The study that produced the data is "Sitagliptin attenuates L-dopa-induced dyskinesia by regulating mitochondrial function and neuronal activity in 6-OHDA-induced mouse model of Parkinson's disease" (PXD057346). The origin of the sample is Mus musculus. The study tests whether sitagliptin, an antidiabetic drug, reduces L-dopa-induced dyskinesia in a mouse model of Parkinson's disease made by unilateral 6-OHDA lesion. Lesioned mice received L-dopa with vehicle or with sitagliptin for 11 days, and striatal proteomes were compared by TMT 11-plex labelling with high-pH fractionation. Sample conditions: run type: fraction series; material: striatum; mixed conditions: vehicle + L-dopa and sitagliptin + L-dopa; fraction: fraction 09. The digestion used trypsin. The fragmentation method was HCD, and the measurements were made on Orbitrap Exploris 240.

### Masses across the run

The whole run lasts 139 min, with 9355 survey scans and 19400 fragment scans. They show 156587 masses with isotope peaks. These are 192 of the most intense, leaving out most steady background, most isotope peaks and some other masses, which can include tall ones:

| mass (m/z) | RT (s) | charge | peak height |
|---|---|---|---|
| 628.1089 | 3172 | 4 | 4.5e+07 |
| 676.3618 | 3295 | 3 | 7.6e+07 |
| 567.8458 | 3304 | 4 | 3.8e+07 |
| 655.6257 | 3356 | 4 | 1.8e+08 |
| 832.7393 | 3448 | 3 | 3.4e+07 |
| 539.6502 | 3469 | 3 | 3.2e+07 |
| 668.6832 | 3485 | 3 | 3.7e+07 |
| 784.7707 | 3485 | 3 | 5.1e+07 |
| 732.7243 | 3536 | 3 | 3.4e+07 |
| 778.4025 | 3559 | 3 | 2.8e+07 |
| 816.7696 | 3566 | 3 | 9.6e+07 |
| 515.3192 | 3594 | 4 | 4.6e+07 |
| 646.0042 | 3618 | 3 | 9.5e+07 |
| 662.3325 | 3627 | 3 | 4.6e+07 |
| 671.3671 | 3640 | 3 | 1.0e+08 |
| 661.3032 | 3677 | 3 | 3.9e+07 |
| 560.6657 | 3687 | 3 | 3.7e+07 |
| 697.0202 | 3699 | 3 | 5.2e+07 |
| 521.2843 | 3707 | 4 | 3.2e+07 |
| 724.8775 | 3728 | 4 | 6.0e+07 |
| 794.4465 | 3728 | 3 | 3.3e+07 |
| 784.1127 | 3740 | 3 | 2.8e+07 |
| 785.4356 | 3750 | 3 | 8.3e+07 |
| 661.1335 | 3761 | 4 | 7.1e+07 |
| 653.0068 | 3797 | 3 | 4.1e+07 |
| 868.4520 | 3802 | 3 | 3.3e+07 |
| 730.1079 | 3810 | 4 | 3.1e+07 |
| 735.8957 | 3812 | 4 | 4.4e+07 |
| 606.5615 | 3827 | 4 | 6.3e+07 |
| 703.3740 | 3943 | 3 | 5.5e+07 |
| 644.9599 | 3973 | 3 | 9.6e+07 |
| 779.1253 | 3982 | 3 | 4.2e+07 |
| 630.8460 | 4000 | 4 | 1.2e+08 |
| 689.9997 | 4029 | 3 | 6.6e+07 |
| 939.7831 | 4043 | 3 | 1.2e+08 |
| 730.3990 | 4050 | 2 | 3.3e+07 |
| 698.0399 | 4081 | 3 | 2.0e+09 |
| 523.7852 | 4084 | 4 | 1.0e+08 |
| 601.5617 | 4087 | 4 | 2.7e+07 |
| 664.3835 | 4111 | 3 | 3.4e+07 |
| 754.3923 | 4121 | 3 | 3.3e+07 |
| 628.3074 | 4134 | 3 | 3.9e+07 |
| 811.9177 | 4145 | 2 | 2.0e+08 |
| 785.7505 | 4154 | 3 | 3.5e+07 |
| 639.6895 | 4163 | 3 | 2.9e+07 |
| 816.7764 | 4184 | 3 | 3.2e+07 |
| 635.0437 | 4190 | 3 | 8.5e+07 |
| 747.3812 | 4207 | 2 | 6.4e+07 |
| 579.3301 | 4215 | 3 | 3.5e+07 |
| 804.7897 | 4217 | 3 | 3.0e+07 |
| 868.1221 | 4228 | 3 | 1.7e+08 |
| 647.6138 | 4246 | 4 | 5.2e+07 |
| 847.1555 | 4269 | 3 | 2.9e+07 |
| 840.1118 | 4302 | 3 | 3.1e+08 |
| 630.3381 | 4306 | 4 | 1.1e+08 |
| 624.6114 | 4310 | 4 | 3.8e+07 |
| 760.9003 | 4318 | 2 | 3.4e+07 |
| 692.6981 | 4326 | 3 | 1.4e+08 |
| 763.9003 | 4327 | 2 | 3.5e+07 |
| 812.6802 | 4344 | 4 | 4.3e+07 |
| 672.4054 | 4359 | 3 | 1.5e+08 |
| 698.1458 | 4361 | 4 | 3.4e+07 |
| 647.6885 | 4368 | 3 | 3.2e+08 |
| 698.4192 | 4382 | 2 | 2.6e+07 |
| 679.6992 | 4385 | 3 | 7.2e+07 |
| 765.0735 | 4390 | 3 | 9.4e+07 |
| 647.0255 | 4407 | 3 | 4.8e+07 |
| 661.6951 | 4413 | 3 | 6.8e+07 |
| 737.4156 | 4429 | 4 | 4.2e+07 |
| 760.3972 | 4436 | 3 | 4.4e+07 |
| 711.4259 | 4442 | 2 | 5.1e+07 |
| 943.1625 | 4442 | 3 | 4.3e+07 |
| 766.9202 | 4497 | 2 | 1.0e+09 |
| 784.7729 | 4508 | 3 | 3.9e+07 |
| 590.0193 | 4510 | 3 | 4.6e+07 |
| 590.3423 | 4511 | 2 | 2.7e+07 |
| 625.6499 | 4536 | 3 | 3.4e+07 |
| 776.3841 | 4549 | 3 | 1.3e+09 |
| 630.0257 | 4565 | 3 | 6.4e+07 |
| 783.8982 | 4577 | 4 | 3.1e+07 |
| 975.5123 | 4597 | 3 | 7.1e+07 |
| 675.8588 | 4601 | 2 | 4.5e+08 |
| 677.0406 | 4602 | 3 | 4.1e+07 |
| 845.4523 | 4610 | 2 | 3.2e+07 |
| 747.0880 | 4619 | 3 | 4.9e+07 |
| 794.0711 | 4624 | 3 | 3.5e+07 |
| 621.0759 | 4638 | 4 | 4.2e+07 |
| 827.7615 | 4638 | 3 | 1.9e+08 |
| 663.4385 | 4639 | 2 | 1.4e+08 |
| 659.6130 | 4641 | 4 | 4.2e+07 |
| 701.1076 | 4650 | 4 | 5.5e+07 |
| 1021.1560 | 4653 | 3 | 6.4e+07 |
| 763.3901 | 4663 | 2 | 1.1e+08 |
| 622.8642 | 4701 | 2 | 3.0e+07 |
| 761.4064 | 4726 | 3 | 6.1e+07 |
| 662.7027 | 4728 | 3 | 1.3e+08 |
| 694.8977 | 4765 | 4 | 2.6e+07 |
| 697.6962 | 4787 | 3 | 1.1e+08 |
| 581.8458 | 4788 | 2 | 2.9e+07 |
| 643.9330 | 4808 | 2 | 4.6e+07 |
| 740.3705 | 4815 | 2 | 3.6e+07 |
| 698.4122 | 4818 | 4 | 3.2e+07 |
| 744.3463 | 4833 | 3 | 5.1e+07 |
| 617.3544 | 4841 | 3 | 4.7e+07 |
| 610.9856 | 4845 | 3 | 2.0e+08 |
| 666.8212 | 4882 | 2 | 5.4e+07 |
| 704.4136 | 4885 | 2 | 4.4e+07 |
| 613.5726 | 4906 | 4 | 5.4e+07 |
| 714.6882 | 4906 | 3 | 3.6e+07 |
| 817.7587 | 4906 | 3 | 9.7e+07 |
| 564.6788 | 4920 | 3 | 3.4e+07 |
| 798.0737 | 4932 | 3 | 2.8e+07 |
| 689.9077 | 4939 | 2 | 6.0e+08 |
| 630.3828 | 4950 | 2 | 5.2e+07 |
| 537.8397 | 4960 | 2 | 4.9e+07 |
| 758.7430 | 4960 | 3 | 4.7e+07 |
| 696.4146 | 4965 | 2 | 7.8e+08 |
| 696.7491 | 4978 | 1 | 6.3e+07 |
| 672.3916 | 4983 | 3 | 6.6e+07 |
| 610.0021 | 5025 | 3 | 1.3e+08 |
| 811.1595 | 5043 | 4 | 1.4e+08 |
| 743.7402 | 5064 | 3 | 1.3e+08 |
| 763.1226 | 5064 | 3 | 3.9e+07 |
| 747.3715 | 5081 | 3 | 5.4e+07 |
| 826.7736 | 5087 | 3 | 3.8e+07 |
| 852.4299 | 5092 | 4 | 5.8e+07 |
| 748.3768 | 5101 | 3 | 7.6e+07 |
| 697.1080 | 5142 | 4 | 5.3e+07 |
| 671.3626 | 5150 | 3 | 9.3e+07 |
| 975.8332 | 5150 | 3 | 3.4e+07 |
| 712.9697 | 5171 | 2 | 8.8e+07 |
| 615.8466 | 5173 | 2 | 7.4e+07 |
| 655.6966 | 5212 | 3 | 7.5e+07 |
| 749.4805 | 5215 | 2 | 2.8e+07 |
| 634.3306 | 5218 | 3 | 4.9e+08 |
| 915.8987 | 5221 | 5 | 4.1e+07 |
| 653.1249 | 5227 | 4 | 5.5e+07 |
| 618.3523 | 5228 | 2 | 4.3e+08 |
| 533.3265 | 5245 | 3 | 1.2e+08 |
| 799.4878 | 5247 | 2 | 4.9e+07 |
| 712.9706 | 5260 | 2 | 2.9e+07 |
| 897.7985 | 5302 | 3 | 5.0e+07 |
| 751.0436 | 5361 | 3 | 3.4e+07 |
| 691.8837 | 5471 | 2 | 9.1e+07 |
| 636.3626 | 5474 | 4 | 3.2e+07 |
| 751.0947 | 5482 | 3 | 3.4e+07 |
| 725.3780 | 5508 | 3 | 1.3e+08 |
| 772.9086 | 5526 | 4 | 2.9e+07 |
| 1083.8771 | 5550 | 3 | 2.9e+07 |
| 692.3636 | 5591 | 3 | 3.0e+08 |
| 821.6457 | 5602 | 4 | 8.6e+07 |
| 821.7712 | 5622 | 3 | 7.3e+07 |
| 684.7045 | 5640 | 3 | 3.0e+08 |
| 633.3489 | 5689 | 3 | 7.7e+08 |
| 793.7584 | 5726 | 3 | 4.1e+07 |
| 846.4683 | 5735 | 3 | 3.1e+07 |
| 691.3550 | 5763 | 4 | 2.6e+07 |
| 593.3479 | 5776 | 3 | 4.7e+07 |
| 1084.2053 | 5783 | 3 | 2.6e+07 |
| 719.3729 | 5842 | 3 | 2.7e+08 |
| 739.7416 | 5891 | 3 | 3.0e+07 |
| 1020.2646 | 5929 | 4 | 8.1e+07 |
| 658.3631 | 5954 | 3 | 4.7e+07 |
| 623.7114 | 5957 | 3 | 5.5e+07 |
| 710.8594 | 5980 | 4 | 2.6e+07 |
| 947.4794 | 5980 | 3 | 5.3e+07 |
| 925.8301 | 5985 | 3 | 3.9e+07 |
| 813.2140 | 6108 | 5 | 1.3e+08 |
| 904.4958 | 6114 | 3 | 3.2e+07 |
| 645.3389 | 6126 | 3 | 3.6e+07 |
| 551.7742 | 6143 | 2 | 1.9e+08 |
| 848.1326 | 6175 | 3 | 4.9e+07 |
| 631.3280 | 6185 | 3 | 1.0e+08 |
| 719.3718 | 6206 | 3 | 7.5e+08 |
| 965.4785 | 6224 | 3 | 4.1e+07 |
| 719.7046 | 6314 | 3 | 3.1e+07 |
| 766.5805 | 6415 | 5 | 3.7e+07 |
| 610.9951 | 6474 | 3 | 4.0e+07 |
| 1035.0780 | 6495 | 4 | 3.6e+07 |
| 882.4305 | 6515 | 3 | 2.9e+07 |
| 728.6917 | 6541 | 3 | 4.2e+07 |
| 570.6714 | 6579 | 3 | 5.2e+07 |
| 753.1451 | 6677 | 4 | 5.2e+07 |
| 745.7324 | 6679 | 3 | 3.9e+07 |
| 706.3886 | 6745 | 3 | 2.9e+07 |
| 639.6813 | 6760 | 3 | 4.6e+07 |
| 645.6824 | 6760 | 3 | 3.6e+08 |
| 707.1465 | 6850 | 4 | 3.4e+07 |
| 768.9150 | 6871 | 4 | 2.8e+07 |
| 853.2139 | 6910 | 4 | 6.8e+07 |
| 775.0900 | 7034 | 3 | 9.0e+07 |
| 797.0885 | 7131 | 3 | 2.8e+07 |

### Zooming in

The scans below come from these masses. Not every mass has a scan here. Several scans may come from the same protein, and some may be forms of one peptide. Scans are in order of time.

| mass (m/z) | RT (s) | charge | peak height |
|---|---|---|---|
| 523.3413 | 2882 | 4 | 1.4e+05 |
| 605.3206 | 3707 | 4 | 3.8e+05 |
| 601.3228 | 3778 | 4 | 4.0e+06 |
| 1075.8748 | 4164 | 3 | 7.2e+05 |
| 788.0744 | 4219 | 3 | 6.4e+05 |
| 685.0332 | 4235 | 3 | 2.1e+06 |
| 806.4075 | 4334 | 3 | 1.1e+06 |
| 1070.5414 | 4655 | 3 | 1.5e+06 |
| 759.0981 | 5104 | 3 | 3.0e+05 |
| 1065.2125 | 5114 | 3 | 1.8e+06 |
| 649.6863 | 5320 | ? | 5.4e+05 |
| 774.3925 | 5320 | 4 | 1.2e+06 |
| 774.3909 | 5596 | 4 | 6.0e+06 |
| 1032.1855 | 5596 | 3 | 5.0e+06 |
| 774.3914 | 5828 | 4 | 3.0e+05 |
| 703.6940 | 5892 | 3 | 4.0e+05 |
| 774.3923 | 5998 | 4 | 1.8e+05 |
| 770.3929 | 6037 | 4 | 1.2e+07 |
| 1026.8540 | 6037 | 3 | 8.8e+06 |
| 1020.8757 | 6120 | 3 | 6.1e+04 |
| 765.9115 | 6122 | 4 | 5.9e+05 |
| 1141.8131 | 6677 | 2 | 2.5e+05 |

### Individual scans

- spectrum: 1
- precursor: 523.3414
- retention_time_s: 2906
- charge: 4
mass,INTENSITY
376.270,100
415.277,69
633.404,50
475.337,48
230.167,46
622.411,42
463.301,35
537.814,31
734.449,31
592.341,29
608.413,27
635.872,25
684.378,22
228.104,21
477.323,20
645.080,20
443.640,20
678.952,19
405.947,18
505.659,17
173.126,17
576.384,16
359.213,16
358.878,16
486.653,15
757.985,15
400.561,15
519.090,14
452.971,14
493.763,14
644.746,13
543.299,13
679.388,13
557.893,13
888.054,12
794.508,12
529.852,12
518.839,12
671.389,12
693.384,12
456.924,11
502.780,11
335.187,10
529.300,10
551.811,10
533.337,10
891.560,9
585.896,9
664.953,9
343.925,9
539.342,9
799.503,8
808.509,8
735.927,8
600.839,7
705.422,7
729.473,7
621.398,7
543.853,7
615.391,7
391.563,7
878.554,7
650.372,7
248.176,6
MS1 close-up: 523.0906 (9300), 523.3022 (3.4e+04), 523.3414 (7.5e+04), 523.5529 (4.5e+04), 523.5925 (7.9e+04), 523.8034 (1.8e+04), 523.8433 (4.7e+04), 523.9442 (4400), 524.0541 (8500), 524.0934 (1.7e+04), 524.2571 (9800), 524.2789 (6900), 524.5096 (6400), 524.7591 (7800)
Plausible peptides:
1. [TMT6plex]-K[TMT6plex]K[TMT6plex]LGELTGTVK[TMT6plex] | 0.99
Matched peaks: 230.17 = cleaved tag, 359.21 = y5-NH3^2+, 376.27 = y1, 415.28 = b5^3+, 452.97 = b6^3+, 475.34 = y2, 486.65 = b7^3+, 505.66 = b8^3+, 518.84 = precursor-H2O^4+, 519.09 = precursor-NH3^4+, 539.34 = b9^3+, 557.89 = b4^2+, 576.38 = y3, 615.39 = y4-H2O, 622.41 = b5^2+, 633.40 = y4, 678.95 = b6^2+, 729.47 = b7^2+, 734.45 = y5, 757.99 = b8^2+, 799.50 = b9-H2O^2+, 808.51 = b9^2+

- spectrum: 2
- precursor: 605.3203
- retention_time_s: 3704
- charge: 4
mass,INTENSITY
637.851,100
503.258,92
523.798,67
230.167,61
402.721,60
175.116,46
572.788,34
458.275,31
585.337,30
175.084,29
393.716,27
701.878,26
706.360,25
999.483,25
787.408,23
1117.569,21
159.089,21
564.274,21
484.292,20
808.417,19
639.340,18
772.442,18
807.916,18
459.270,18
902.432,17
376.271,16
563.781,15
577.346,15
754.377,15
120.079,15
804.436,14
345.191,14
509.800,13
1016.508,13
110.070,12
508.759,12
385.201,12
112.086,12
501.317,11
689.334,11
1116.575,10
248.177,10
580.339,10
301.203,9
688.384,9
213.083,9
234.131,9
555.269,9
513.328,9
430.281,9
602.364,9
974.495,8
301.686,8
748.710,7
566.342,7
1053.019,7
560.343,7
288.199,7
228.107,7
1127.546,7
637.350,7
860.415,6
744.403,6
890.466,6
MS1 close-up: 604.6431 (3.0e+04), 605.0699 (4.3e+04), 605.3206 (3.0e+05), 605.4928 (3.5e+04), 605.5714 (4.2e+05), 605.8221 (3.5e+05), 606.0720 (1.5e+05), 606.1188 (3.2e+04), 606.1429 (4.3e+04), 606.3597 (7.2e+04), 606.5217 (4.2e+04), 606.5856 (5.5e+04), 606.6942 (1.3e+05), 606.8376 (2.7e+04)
Plausible peptides:
1. [TMT6plex]-ASDWK[TMT6plex]LDQPDW[Oxidation]TGRLR | 0.90
Matched peaks: 112.09 = immonium R-NH3, 159.09 = immonium W, 175.12 = y1, 213.08 = int. PD, 230.17 = cleaved tag, 288.20 = y2, 301.20 = b1, 301.69 = y5^2+, 393.72 = y6-H2O^2+, 402.72 = y6^2+, 484.29 = y4-NH3, 501.32 = y4, 503.26 = b3, 508.76 = y8^2+, 523.80 = b5^2+, 563.78 = y9-H2O^2+, 564.27 = y9-NH3^2+, 572.79 = y9^2+, 580.34 = b6^2+, 585.34 = y5-NH3, 602.36 = y5, 637.85 = b7^2+, 639.34 = y13^3+, 689.33 = b4, 701.88 = b8^2+, 772.44 = int. DWK[TMT6plex]L, 787.41 = y6-NH3, 804.44 = y6, 807.92 = b10^2+, 808.42 = b10^2+ isotope, 902.43 = y7-NH3, 999.48 = y8-NH3, 1016.51 = y8, 1127.55 = y9-NH3

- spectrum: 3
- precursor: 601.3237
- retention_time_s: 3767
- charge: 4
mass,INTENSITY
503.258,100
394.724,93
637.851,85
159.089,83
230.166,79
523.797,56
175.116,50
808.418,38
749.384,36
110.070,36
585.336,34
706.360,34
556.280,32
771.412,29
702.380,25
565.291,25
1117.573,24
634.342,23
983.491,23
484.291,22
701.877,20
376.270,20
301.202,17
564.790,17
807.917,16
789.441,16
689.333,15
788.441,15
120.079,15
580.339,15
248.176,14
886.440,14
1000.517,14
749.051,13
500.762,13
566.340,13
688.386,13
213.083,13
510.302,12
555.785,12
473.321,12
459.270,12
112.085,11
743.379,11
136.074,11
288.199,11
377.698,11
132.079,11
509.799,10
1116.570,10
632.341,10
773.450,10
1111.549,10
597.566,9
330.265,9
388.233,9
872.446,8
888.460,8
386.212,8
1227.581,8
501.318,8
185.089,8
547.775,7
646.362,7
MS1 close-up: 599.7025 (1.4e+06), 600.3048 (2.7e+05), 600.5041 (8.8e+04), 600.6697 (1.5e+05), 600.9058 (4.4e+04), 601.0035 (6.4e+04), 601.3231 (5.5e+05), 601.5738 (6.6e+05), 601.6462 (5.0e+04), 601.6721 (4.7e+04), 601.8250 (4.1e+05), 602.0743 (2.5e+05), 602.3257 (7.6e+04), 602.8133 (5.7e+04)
Compared with scan 2, this peptide measures about 15.99 Da lighter. The peaks in common include that scan's b5^2+, b6^2+, b7^2+, b8^2+, b10^2+, y1, y2 and y4. Moved by the same mass, divided by the ion's charge: scan 2's y6 to 788.44, y6^2+ to 394.72, y8 to 1000.52, y8^2+ to 500.76, y9^2+ to 564.79.
Plausible peptides:
1. [TMT6plex]-ASDWK[TMT6plex]LDQPDWTGRLR | 0.99
Matched peaks: 112.09 = immonium R-NH3, 159.09 = immonium W, 175.12 = y1, 185.09 = int. PD-CO, 213.08 = int. PD, 230.17 = cleaved tag, 288.20 = y2, 301.20 = b1, 386.21 = y6-NH3^2+, 388.23 = b2, 394.72 = y6^2+, 484.29 = y4-NH3, 500.76 = y8^2+, 501.32 = y4, 503.26 = b3, 523.80 = b5^2+, 555.79 = y9-H2O^2+, 556.28 = y9-NH3^2+, 564.79 = y9^2+, 580.34 = b6^2+, 585.34 = y5-NH3, 637.85 = b7^2+, 689.33 = b4, 701.88 = b8^2+, 702.38 = b8^2+ isotope, 771.41 = y6-NH3, 788.44 = y6, 807.92 = b10^2+, 886.44 = y7-NH3, 983.49 = y8-NH3, 1000.52 = y8, 1111.55 = y9-NH3

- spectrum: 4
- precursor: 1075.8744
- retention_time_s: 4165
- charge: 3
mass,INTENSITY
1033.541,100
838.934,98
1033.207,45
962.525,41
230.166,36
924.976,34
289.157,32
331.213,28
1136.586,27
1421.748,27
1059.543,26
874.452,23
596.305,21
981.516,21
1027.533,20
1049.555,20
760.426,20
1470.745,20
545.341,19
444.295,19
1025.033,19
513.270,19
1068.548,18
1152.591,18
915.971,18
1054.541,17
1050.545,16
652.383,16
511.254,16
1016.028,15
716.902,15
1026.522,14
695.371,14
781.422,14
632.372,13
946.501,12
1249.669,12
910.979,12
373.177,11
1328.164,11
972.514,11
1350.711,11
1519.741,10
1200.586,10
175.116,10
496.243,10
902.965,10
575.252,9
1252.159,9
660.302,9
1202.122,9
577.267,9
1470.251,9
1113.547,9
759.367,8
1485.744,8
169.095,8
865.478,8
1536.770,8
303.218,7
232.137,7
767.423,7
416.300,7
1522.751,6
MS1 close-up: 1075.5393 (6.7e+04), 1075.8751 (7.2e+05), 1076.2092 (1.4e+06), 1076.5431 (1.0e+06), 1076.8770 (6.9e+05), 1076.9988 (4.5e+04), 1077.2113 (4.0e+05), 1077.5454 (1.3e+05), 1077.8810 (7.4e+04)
Plausible peptides:
1. [TMT6plex]-TITSQWK[TMT6plex]EEDATLSSPAVVM[Oxidation]PTM[Oxidation]GR | 0.99
Matched peaks: 169.10 = int. PA, 175.12 = y1, 230.17 = cleaved tag, 232.14 = y2, 303.22 = a1, 331.21 = b1, 416.30 = a2, 444.30 = b2, 513.27 = y5-CH4SO, 545.34 = b3, 577.27 = y5, 632.37 = b4, 652.38 = b7^2+, 660.30 = y6-CH4SO, 716.90 = b8^2+, 759.37 = y7-CH4SO, 760.43 = b5, 781.42 = b9^2+, 838.93 = b10^2+, 874.45 = b11^2+, 915.97 = b12-H2O^2+, 924.98 = b12^2+, 946.50 = b6, 972.51 = b13-H2O^2+, 981.52 = b13^2+, 1016.03 = b14-H2O^2+, 1025.03 = b14^2+, 1026.52 = y10-CH4SO, 1054.54 = precursor-CH4SO^3+, 1059.54 = b15-H2O^2+, 1068.55 = b15^2+, 1113.55 = y11-CH4SO, 1152.59 = b17^2+, 1200.59 = y12-CH4SO, 1202.12 = b18^2+, 1485.74 = y15-CH4SO

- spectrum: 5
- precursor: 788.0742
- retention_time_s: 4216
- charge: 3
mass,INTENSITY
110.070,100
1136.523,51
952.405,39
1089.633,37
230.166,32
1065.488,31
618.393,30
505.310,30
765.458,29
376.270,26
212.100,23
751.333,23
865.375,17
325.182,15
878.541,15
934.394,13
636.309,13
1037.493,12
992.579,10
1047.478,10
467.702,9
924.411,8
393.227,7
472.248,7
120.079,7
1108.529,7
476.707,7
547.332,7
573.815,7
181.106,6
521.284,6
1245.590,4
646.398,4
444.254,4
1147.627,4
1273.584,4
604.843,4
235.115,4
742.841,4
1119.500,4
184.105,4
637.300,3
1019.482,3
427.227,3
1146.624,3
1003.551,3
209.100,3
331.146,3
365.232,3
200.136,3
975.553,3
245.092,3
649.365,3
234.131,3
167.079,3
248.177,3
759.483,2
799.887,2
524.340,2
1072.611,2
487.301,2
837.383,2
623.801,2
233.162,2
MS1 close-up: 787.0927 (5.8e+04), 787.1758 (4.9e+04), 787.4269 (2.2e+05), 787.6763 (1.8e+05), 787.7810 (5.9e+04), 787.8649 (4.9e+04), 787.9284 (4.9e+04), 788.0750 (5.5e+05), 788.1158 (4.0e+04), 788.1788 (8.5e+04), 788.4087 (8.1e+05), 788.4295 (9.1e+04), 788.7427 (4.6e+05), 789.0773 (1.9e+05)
Plausible peptides:
1. [TMT6plex]-YQDDNSLAHPNLFIEK[TMT6plex] | 0.99
Matched peaks: 110.07 = immonium H, 120.08 = immonium F, 181.11 = int. AH-CO, 184.11 = int. PN-CO, 209.10 = int. AH, 212.10 = int. PN, 230.17 = cleaved tag, 235.12 = int. HP, 325.18 = int. PNL, 365.23 = a1, 376.27 = y1, 393.23 = b1, 472.25 = int. PNLF, 487.30 = y2-H2O, 505.31 = y2, 521.28 = b2, 604.84 = y8-H2O^2+, 618.39 = y3, 636.31 = b3, 637.30 = b9^2+, 649.37 = y9^2+, 742.84 = b11^2+, 751.33 = b4, 765.46 = y4, 837.38 = a5, 865.38 = b5, 878.54 = y5, 924.41 = a6, 934.39 = b6-H2O, 952.41 = b6, 975.55 = y6-NH3, 992.58 = y6, 1037.49 = a7, 1047.48 = b7-H2O, 1065.49 = b7, 1072.61 = y7-NH3, 1089.63 = y7, 1108.53 = a8, 1119.50 = b8-NH3, 1136.52 = b8, 1245.59 = a9, 1273.58 = b9
Further peaks fit a co-eluting peptide: [TMT6plex]-VK[TMT6plex]DTEDVPM[Oxidation]ILVGNK[TMT6plex], charge 3, m/z 787.78; its peaks: 547.33 = y3, 646.40 = y4, 759.48 = y5, 1146.62 = b6

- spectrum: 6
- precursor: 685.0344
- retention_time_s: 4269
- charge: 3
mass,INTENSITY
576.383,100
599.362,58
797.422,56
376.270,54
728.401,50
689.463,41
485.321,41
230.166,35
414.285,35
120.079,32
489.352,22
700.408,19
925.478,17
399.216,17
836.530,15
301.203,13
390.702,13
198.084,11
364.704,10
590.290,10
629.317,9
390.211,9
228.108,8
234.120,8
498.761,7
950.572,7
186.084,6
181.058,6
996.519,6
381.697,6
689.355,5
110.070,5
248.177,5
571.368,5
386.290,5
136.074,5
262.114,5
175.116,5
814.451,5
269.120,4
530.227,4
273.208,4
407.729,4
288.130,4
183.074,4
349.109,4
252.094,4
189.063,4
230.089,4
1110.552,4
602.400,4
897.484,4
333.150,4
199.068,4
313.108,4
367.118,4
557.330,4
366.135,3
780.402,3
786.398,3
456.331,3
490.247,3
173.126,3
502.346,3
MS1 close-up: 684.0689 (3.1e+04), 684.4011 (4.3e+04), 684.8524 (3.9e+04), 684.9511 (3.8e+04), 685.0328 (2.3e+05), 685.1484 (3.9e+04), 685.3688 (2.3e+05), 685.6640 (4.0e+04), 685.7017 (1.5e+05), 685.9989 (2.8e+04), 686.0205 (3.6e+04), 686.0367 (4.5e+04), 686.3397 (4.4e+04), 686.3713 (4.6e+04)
Plausible peptides: no reliable match

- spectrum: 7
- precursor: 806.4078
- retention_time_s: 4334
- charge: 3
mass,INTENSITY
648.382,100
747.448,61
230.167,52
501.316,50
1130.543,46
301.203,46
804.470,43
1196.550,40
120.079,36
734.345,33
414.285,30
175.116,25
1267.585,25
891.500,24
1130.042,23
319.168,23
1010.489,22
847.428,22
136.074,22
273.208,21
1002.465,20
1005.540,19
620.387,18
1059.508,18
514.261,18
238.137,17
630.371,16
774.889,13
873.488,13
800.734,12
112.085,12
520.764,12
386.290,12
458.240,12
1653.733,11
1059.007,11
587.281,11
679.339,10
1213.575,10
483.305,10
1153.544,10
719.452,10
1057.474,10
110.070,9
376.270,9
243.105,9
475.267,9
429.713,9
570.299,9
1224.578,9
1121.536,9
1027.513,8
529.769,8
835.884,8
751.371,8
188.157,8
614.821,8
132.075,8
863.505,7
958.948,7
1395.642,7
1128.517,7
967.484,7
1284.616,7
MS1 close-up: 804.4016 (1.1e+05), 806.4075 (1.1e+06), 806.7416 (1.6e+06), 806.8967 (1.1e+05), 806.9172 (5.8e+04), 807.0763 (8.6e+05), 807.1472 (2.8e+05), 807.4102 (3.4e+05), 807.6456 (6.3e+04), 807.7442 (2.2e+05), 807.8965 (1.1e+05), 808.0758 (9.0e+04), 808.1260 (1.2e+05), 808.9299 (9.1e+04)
Plausible peptides:
1. [TMT6plex]-AISFVGSNQAGEYIFERGSR | 0.99
Matched peaks: 112.09 = immonium R-NH3, 120.08 = immonium F, 136.07 = immonium Y, 175.12 = y1, 230.17 = cleaved tag, 238.14 = y4^2+, 243.11 = int. NQ, 273.21 = a1, 301.20 = b1, 319.17 = y3, 386.29 = a2, 414.29 = b2, 458.24 = y4-NH3, 475.27 = y4, 483.31 = b3-H2O, 501.32 = b3, 514.26 = y8^2+, 587.28 = y5-NH3, 620.39 = a4, 630.37 = b4-H2O, 648.38 = b4, 719.45 = a5, 734.35 = y6-NH3, 747.45 = b5, 751.37 = y6, 800.73 = precursor-NH3^3+, 804.47 = b6, 835.88 = y15^2+, 847.43 = y7-NH3, 863.51 = a7, 873.49 = b7-H2O, 891.50 = b7, 958.95 = y17^2+, 1002.47 = y18^2+, 1005.54 = b8, 1010.49 = y8-NH3, 1027.51 = y8, 1059.01 = y19^2+, 1059.51 = y19^2+ isotope, 1196.55 = y10-NH3, 1213.58 = y10, 1267.59 = y11-NH3, 1284.62 = y11, 1395.64 = y12-NH3, 1653.73 = y15-NH3

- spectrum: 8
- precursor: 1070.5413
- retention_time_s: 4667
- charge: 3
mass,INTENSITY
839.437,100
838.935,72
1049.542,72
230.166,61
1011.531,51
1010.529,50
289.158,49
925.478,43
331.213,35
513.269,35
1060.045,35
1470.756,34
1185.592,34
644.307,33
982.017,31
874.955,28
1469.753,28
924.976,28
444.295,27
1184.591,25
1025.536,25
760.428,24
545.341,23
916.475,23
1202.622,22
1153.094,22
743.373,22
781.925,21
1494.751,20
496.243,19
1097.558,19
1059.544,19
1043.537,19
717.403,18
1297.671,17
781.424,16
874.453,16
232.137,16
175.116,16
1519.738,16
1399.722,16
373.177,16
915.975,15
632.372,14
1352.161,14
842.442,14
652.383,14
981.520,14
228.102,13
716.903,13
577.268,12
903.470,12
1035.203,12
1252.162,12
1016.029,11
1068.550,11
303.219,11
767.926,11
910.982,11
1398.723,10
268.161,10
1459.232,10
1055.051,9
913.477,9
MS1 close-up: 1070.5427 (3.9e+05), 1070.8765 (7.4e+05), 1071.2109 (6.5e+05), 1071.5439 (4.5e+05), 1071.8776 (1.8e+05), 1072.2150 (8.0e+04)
Against scan 4, the neutral mass is about 16.00 Da lighter. Recurring here: scan 4's b10^2+, b11^2+, b12^2+, b13^2+, b15^2+, y1, y2 and y5.
Plausible peptides:
1. [TMT6plex]-TITSQWK[TMT6plex]EEDATLSSPAVVMPTM[Oxidation]GR | 0.95
2. [TMT6plex]-TITSQWK[TMT6plex]EEDATLSSPAVVM[Oxidation]PTMGR | 0.05
The fragments leave the site open.
Matched peaks, assuming the first: 175.12 = y1, 230.17 = cleaved tag, 232.14 = y2, 268.16 = int. PAV, 303.22 = a1, 331.21 = b1, 444.30 = b2, 513.27 = y5-CH4SO, 545.34 = b3, 577.27 = y5, 632.37 = b4, 644.31 = y6-CH4SO, 652.38 = b7^2+, 716.90 = b8^2+, 717.40 = b8^2+ isotope, 743.37 = y7-CH4SO, 760.43 = b5, 781.42 = b9^2+, 781.93 = b9^2+ isotope, 838.94 = b10^2+, 839.44 = b10^2+ isotope, 842.44 = y8-CH4SO, 874.45 = b11^2+, 874.96 = b11^2+ isotope, 913.48 = y9-CH4SO, 915.98 = b12-H2O^2+, 916.48 = b12-H2O^2+ isotope, 924.98 = b12^2+, 925.48 = b12^2+ isotope, 981.52 = b13^2+, 982.02 = b13^2+ isotope, 1010.53 = y10-CH4SO, 1011.53 = y10-CH4SO isotope, 1016.03 = b14-H2O^2+, 1059.54 = b15-H2O^2+, 1060.05 = b15-NH3^2+, 1068.55 = b15^2+, 1097.56 = y11-CH4SO, 1184.59 = y12-CH4SO, 1185.59 = y12-CH4SO isotope, 1297.67 = y13-CH4SO, 1398.72 = y14-CH4SO, 1399.72 = y14-CH4SO isotope, 1469.75 = y15-CH4SO, 1470.76 = y15-CH4SO isotope

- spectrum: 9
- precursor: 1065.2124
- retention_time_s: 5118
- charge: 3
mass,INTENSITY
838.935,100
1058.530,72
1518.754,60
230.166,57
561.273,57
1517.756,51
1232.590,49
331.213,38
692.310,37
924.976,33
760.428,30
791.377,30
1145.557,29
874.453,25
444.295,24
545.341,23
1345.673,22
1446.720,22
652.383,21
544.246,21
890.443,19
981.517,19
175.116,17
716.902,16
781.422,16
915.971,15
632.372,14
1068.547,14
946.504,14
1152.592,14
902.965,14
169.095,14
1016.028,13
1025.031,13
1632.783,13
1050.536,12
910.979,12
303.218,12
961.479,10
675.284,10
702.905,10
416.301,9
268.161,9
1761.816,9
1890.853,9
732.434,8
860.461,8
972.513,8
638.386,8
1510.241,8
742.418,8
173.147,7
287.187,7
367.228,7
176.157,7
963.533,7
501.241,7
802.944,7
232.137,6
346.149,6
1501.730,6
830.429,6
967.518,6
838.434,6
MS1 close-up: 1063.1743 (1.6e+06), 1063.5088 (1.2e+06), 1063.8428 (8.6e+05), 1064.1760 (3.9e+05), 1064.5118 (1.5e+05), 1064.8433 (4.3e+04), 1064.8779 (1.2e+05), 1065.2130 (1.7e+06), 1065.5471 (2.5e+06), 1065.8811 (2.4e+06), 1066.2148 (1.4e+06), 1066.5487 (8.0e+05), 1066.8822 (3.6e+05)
Against scan 8, the neutral mass is about 15.99 Da lighter. Shared peaks include scan 8's b9^2+, b10^2+, b11^2+, b12^2+, b13^2+, b15^2+, y1 and y2. Moved by the same mass: that scan's y5 to 561.27.
Plausible peptides:
1. [TMT6plex]-TITSQWK[TMT6plex]EEDATLSSPAVVMPTMGR | 0.99
Matched peaks: 169.10 = int. PA, 175.12 = y1, 230.17 = cleaved tag, 232.14 = y2, 268.16 = int. PAV, 303.22 = a1, 331.21 = b1, 346.15 = y3-NH3, 367.23 = int. PAVV, 416.30 = a2, 444.30 = b2, 544.25 = y5-NH3, 545.34 = b3, 561.27 = y5, 632.37 = b4, 652.38 = b7^2+, 675.28 = y6-NH3, 692.31 = y6, 716.90 = b8^2+, 732.43 = a5, 742.42 = b5-H2O, 760.43 = b5, 781.42 = b9^2+, 791.38 = y7, 830.43 = b10-NH3^2+, 838.94 = b10^2+, 874.45 = b11^2+, 890.44 = y8, 915.97 = b12-H2O^2+, 924.98 = b12^2+, 946.50 = b6, 961.48 = y9, 972.51 = b13-H2O^2+, 981.52 = b13^2+, 1016.03 = b14-H2O^2+, 1025.03 = b14^2+, 1058.53 = y10, 1068.55 = b15^2+, 1145.56 = y11, 1152.59 = b17^2+, 1232.59 = y12, 1345.67 = y13, 1446.72 = y14, 1501.73 = b24-NH3^2+, 1510.24 = b24^2+, 1517.76 = y15, 1518.75 = y15 isotope, 1632.78 = y16, 1761.82 = y17, 1890.85 = y18

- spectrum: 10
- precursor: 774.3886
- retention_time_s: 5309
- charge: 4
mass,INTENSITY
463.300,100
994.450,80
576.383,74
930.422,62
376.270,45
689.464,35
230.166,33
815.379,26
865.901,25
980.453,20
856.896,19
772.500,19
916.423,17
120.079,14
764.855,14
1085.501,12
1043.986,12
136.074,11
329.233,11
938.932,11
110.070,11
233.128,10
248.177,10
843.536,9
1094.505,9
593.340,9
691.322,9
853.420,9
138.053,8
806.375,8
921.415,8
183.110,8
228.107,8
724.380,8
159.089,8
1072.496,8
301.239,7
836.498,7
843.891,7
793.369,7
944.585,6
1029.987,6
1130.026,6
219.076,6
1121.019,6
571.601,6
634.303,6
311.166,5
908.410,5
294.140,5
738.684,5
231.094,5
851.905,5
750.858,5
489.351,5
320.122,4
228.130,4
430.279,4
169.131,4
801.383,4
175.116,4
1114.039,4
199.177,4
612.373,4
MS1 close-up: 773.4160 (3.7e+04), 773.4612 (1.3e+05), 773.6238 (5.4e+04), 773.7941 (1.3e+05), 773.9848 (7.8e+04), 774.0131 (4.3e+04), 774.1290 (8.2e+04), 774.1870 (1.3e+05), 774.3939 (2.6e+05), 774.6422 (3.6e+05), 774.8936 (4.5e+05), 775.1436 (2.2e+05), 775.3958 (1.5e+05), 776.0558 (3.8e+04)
Plausible peptides:
1. [TMT6plex]-VTYMEEERNFTTEQVTAM[Oxidation]LLSK[TMT6plex] | 0.99
Matched peaks: 120.08 = immonium F, 136.07 = immonium Y, 219.08 = int. AM[Oxidation], 228.13 = int. QV, 230.17 = cleaved tag, 231.09 = int. TE, 301.24 = a1, 320.12 = int. TAM[Oxidation], 329.23 = b1, 376.27 = y1, 430.28 = b2, 463.30 = y2, 576.38 = y3, 593.34 = b3, 634.30 = b8^2+, 689.46 = y4, 691.32 = b9^2+, 724.38 = b4, 764.86 = b10^2+, 772.50 = y5-CH4SO, 806.38 = b11-H2O^2+, 815.38 = b11^2+, 836.50 = y5, 843.54 = y6-CH4SO, 853.42 = b5, 856.90 = b12-H2O^2+, 865.90 = b12^2+, 921.42 = b13-H2O^2+, 930.42 = b13^2+, 944.59 = y7-CH4SO, 994.45 = b14^2+, 1043.99 = b15^2+, 1085.50 = b16-H2O^2+, 1094.51 = b16^2+, 1121.02 = b17-H2O^2+, 1130.03 = b17^2+

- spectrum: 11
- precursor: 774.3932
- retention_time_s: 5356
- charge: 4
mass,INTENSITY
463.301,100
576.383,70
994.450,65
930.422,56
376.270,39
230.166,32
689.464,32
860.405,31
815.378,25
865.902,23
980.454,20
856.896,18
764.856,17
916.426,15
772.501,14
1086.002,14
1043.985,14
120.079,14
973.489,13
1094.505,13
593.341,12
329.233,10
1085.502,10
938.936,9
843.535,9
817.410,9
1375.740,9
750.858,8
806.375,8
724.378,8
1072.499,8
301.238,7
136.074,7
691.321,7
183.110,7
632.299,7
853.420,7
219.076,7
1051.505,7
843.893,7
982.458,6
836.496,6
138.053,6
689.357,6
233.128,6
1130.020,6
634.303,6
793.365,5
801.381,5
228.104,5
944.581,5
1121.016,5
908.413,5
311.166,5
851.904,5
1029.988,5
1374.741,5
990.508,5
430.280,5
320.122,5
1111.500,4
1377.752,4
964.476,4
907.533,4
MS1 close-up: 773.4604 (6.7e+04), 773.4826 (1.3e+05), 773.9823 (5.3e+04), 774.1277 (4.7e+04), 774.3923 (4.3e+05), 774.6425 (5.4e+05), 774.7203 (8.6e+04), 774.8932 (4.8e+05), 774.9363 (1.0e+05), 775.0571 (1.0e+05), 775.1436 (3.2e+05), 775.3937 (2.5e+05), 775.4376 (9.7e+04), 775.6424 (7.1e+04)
Same precursor as scan 10. The peaks in common include that scan's b15^2+, b16^2+, b17^2+, y1, y2, y3, y4 and y5.
Plausible peptides:
1. [TMT6plex]-VTYMEEERNFTTEQVTAM[Oxidation]LLSK[TMT6plex] | 0.99
Matched peaks: 120.08 = immonium F, 136.07 = immonium Y, 219.08 = int. AM[Oxidation], 230.17 = cleaved tag, 301.24 = a1, 320.12 = int. TAM[Oxidation], 329.23 = b1, 376.27 = y1, 430.28 = b2, 463.30 = y2, 576.38 = y3, 593.34 = b3, 634.30 = b8^2+, 689.46 = y4, 691.32 = b9^2+, 724.38 = b4, 764.86 = b10^2+, 772.50 = y5-CH4SO, 806.38 = b11-H2O^2+, 815.38 = b11^2+, 836.50 = y5, 843.54 = y6-CH4SO, 853.42 = b5, 856.90 = b12-H2O^2+, 865.90 = b12^2+, 907.53 = y6, 930.42 = b13^2+, 944.58 = y7-CH4SO, 982.46 = b6, 994.45 = b14^2+, 1043.99 = b15^2+, 1085.50 = b16-H2O^2+, 1086.00 = b16-NH3^2+, 1094.51 = b16^2+, 1111.50 = b7, 1121.02 = b17-H2O^2+, 1130.02 = b17^2+

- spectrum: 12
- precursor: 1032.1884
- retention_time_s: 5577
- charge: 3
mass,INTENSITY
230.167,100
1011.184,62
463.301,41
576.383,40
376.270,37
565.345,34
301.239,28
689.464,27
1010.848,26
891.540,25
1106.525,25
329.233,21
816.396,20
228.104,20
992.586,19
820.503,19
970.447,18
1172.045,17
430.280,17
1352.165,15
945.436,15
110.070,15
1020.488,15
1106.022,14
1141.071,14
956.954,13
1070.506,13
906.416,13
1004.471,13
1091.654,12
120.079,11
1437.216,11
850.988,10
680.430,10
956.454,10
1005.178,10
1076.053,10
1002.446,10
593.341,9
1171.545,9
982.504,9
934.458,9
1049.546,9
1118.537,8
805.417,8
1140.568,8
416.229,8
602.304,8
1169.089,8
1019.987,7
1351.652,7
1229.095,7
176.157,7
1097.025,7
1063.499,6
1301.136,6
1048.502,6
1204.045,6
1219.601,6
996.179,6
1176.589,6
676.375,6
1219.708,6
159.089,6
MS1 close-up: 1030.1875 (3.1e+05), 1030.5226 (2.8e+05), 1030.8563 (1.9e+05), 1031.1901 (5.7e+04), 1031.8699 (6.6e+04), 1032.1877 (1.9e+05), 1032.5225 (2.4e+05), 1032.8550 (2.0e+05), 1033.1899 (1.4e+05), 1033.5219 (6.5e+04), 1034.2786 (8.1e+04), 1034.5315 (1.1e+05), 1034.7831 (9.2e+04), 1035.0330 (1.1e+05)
Same neutral mass as scan 11, in a different charge state, but 4 min later. A modification may sit on another residue here, which would move the fragments between the two sites. Shared peaks include scan 11's b1, b2, b3, y1, y2, y3 and y4.
Plausible peptides:
1. [TMT6plex]-VTYM[Oxidation]EEERNFTTEQVTAMLLSK[TMT6plex] | 0.99
Matched peaks: 120.08 = immonium F, 230.17 = cleaved tag, 301.24 = a1, 329.23 = b1, 376.27 = y1, 430.28 = b2, 463.30 = y2, 565.35 = a3, 576.38 = y3, 593.34 = b3, 676.38 = b4-CH4SO, 689.46 = y4, 805.42 = b5-CH4SO, 820.50 = y5, 891.54 = y6, 934.46 = b6-CH4SO, 992.59 = y7, 1002.45 = b14^2+, 1010.85 = precursor-CH4SO^3+, 1011.18 = precursor-CH4SO^3+ isotope, 1063.50 = b7-CH4SO, 1091.65 = y8, 1169.09 = y18-H2O^2+, 1219.60 = b8-CH4SO, 1219.71 = y9

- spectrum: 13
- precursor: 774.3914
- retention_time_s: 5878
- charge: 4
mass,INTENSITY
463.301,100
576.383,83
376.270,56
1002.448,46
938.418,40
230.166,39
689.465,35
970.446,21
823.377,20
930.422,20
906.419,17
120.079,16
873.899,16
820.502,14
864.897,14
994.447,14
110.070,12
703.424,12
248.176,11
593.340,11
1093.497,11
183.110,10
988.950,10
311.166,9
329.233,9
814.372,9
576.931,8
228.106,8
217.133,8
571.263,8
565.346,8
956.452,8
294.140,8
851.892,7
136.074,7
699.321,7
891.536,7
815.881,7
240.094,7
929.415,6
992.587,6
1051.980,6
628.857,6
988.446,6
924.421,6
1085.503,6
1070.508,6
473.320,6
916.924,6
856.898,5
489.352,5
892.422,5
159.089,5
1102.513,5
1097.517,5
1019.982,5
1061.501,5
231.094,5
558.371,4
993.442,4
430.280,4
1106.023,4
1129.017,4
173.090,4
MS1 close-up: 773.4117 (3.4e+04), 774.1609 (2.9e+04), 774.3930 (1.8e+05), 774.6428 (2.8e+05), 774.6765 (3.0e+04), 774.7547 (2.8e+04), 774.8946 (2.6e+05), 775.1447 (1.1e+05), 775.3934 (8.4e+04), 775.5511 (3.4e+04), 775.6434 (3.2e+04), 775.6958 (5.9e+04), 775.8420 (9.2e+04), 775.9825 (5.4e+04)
The same neutral mass as scan 12, at another charge, but 5 min later. Recurring here: that scan's b14^2+, y1, y2, y3, y4, y5, y6 and y7.
Plausible peptides:
1. [TMT6plex]-VTYM[Oxidation]EEERNFTTEQVTAMLLSK[TMT6plex] | 0.99
Matched peaks: 120.08 = immonium F, 136.07 = immonium Y, 173.09 = int. TA, 230.17 = cleaved tag, 231.09 = int. TE, 329.23 = b1, 376.27 = y1, 430.28 = b2, 463.30 = y2, 558.37 = y3-H2O, 565.35 = a3, 576.38 = y3, 593.34 = b3, 689.47 = y4, 699.32 = b9^2+, 814.37 = b11-H2O^2+, 820.50 = y5, 823.38 = b11^2+, 864.90 = b12-H2O^2+, 873.90 = b12^2+, 891.54 = y6, 929.42 = b13-H2O^2+, 938.42 = b13^2+, 992.59 = y7, 993.44 = b14-H2O^2+, 1002.45 = b14^2+, 1051.98 = b15^2+, 1093.50 = b16-H2O^2+, 1102.51 = b16^2+, 1129.02 = b17-H2O^2+

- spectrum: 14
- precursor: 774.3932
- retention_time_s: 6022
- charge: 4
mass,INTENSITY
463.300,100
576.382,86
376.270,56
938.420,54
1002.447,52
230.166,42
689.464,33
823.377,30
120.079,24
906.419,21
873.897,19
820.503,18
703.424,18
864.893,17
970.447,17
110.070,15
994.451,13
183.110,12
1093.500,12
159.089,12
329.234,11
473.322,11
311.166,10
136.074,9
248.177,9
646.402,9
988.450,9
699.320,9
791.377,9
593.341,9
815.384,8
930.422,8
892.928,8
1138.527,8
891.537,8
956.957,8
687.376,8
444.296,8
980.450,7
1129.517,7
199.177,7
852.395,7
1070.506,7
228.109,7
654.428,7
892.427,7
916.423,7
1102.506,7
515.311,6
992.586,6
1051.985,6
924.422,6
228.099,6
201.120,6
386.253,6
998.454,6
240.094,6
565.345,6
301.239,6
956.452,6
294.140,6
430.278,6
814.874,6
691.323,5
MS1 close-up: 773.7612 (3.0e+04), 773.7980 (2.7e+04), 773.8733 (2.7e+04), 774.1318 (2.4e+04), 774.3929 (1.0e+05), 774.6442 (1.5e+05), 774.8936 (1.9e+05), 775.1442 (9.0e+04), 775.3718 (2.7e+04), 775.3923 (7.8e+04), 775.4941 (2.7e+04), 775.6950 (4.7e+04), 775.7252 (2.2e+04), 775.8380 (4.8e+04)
Same precursor as scan 11, but 11 min later. A modification may sit on another residue here, which would move the fragments between the two sites. Recurring here: scan 11's b1, b2, b3, y1, y2, y3 and y4.
Plausible peptides:
1. [TMT6plex]-VTYM[Oxidation]EEERNFTTEQVTAMLLSK[TMT6plex] | 0.99
Matched peaks: 120.08 = immonium F, 136.07 = immonium Y, 183.11 = int. VT-H2O, 201.12 = int. VT, 230.17 = cleaved tag, 301.24 = a1, 329.23 = b1, 376.27 = y1, 430.28 = b2, 463.30 = y2, 565.35 = a3, 576.38 = y3, 593.34 = b3, 689.46 = y4, 699.32 = b9^2+, 820.50 = y5, 823.38 = b11^2+, 864.89 = b12-H2O^2+, 873.90 = b12^2+, 891.54 = y6, 938.42 = b13^2+, 980.45 = b6-H2O, 992.59 = y7, 998.45 = b6, 1002.45 = b14^2+, 1051.99 = b15^2+, 1093.50 = b16-H2O^2+, 1102.51 = b16^2+, 1129.52 = b17-NH3^2+

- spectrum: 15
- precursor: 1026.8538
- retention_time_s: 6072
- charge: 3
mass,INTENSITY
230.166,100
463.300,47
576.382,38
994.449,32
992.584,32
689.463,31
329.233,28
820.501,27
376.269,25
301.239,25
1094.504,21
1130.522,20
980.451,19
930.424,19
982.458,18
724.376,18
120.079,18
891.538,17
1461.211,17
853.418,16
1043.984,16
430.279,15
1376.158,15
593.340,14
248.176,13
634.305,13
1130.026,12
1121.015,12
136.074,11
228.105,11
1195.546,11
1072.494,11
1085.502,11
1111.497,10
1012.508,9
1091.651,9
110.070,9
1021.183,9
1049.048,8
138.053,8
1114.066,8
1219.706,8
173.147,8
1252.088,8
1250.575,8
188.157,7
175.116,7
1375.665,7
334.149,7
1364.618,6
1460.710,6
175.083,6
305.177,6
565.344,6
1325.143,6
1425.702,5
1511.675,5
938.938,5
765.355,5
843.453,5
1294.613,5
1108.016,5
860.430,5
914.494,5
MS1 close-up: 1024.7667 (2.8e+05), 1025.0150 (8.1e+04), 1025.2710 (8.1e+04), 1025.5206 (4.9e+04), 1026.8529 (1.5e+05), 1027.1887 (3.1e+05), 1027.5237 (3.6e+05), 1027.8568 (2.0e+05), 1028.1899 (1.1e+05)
Compared with scan 10, this peptide measures about 15.99 Da lighter. Recurring here: that scan's b14^2+, b15^2+, b16^2+, b17^2+, y1, y2, y3 and y4. Shifted by that mass: scan 10's y5 to 820.50.
Plausible peptides:
1. [TMT6plex]-VTYMEEERNFTTEQVTAMLLSK[TMT6plex] | 0.99
Matched peaks: 120.08 = immonium F, 136.07 = immonium Y, 230.17 = cleaved tag, 301.24 = a1, 329.23 = b1, 376.27 = y1, 430.28 = b2, 463.30 = y2, 565.34 = a3, 576.38 = y3, 593.34 = b3, 634.31 = b8^2+, 689.46 = y4, 724.38 = b4, 820.50 = y5, 853.42 = b5, 891.54 = y6, 930.42 = b13^2+, 982.46 = b6, 992.58 = y7, 994.45 = b14^2+, 1021.18 = precursor-NH3^3+, 1043.98 = b15^2+, 1049.05 = y16^2+, 1085.50 = b16-H2O^2+, 1091.65 = y8, 1094.50 = b16^2+, 1111.50 = b7, 1121.02 = b17-H2O^2+, 1130.03 = b17^2+, 1130.52 = b17^2+ isotope, 1195.55 = b18^2+, 1219.71 = y9, 1250.58 = b8-NH3, 1252.09 = b19^2+, 1325.14 = y20^2+, 1364.62 = b9-NH3, 1375.67 = y21^2+, 1376.16 = y21^2+ isotope, 1511.68 = b10-NH3

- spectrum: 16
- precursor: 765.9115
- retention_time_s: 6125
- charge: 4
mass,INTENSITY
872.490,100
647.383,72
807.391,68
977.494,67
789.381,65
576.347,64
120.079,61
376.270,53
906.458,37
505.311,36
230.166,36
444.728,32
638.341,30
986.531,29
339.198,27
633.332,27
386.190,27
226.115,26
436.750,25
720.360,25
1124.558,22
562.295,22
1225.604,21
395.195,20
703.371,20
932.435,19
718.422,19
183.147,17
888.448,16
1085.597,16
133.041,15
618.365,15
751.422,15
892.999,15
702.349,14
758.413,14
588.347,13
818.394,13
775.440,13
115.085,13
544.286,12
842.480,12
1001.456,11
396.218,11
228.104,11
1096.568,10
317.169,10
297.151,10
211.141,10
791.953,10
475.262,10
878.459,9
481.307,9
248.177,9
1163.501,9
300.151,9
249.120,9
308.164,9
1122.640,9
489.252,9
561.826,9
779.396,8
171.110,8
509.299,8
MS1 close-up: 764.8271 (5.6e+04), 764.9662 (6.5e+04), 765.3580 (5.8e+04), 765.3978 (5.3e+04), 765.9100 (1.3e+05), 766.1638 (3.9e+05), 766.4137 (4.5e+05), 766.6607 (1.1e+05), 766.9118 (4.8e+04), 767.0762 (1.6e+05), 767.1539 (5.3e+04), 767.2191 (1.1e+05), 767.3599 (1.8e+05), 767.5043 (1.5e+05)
Plausible peptides:
1. [TMT6plex]-SSGTASSVAFTPLQGLEIVNPQAAEK[TMT6plex] | 0.99
Matched peaks: 120.08 = immonium F, 171.11 = int. VA, 183.15 = int. PL-CO, 211.14 = int. PL, 226.12 = int. PQ, 230.17 = cleaved tag, 249.12 = int. FT, 297.15 = int. PQA, 300.15 = int. GLE, 339.20 = int. PLQ, 376.27 = y1, 396.22 = int. PLQG, 436.75 = y6^2+, 505.31 = y2, 509.30 = int. PLQGL, 544.29 = b4-H2O, 562.30 = b4, 576.35 = y3, 633.33 = b5, 638.34 = int. PLQGLE, 647.38 = y4, 702.35 = b6-H2O, 720.36 = b6, 758.41 = y5-NH3, 775.44 = y5, 779.40 = a7, 789.38 = b7-H2O, 807.39 = b7, 872.49 = y6, 878.46 = a8, 888.45 = b8-H2O, 906.46 = b8, 977.49 = b9, 986.53 = y7, 1085.60 = y8, 1096.57 = a10, 1124.56 = b10, 1225.60 = b11

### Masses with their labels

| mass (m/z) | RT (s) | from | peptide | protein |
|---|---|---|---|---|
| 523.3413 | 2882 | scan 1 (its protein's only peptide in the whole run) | [TMT6plex]-K[TMT6plex]K[TMT6plex]LGELTGTVK[TMT6plex] | Timm44 (rests on one peptide) |
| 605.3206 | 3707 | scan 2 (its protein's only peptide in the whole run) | [TMT6plex]-ASDWK[TMT6plex]LDQPDW[Oxidation]TGRLR | Necap1 (rests on one peptide) |
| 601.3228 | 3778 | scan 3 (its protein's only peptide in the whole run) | [TMT6plex]-ASDWK[TMT6plex]LDQPDWTGRLR | Necap1 (rests on one peptide) |
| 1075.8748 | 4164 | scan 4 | [TMT6plex]-TITSQWK[TMT6plex]EEDATLSSPAVVM[Oxidation]PTM[Oxidation]GR | Aldh6a1 |
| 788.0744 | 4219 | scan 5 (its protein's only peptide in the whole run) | [TMT6plex]-YQDDNSLAHPNLFIEK[TMT6plex] | Rsrc1 (rests on one peptide) |
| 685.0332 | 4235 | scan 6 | not assigned | - |
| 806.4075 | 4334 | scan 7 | [TMT6plex]-AISFVGSNQAGEYIFERGSR | Aldh6a1 |
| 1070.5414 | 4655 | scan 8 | [TMT6plex]-TITSQWK[TMT6plex]EEDATLSSPAVVMPTM[Oxidation]GR (site uncertain) | Aldh6a1 |
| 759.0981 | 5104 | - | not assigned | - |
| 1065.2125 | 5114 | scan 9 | [TMT6plex]-TITSQWK[TMT6plex]EEDATLSSPAVVMPTMGR | Aldh6a1 |
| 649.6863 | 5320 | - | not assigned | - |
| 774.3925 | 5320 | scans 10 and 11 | [TMT6plex]-VTYMEEERNFTTEQVTAM[Oxidation]LLSK[TMT6plex] | Hspa4 |
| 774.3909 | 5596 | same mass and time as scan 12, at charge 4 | [TMT6plex]-VTYM[Oxidation]EEERNFTTEQVTAMLLSK[TMT6plex] | Hspa4 |
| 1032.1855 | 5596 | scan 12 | [TMT6plex]-VTYM[Oxidation]EEERNFTTEQVTAMLLSK[TMT6plex] | Hspa4 |
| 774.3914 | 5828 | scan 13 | [TMT6plex]-VTYM[Oxidation]EEERNFTTEQVTAMLLSK[TMT6plex] | Hspa4 |
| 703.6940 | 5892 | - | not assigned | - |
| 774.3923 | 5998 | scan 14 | [TMT6plex]-VTYM[Oxidation]EEERNFTTEQVTAMLLSK[TMT6plex] | Hspa4 |
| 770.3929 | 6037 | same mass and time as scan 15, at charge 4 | [TMT6plex]-VTYMEEERNFTTEQVTAMLLSK[TMT6plex] | Hspa4 |
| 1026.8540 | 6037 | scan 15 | [TMT6plex]-VTYMEEERNFTTEQVTAMLLSK[TMT6plex] | Hspa4 |
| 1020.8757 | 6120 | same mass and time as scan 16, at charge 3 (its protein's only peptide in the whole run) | [TMT6plex]-SSGTASSVAFTPLQGLEIVNPQAAEK[TMT6plex] | Prpf31 (rests on one peptide) |
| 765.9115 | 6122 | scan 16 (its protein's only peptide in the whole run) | [TMT6plex]-SSGTASSVAFTPLQGLEIVNPQAAEK[TMT6plex] | Prpf31 (rests on one peptide) |
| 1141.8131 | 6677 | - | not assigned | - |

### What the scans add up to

- Scans 4, 7, 8 and 9: 2 peptides of Methylmalonate-semialdehyde/malonate-semialdehyde dehydrogenase [acylating], mitochondrial (Aldh6a1, Q9EQ20). These scans cover residues 256-275 and 511-535 of its 535 residues.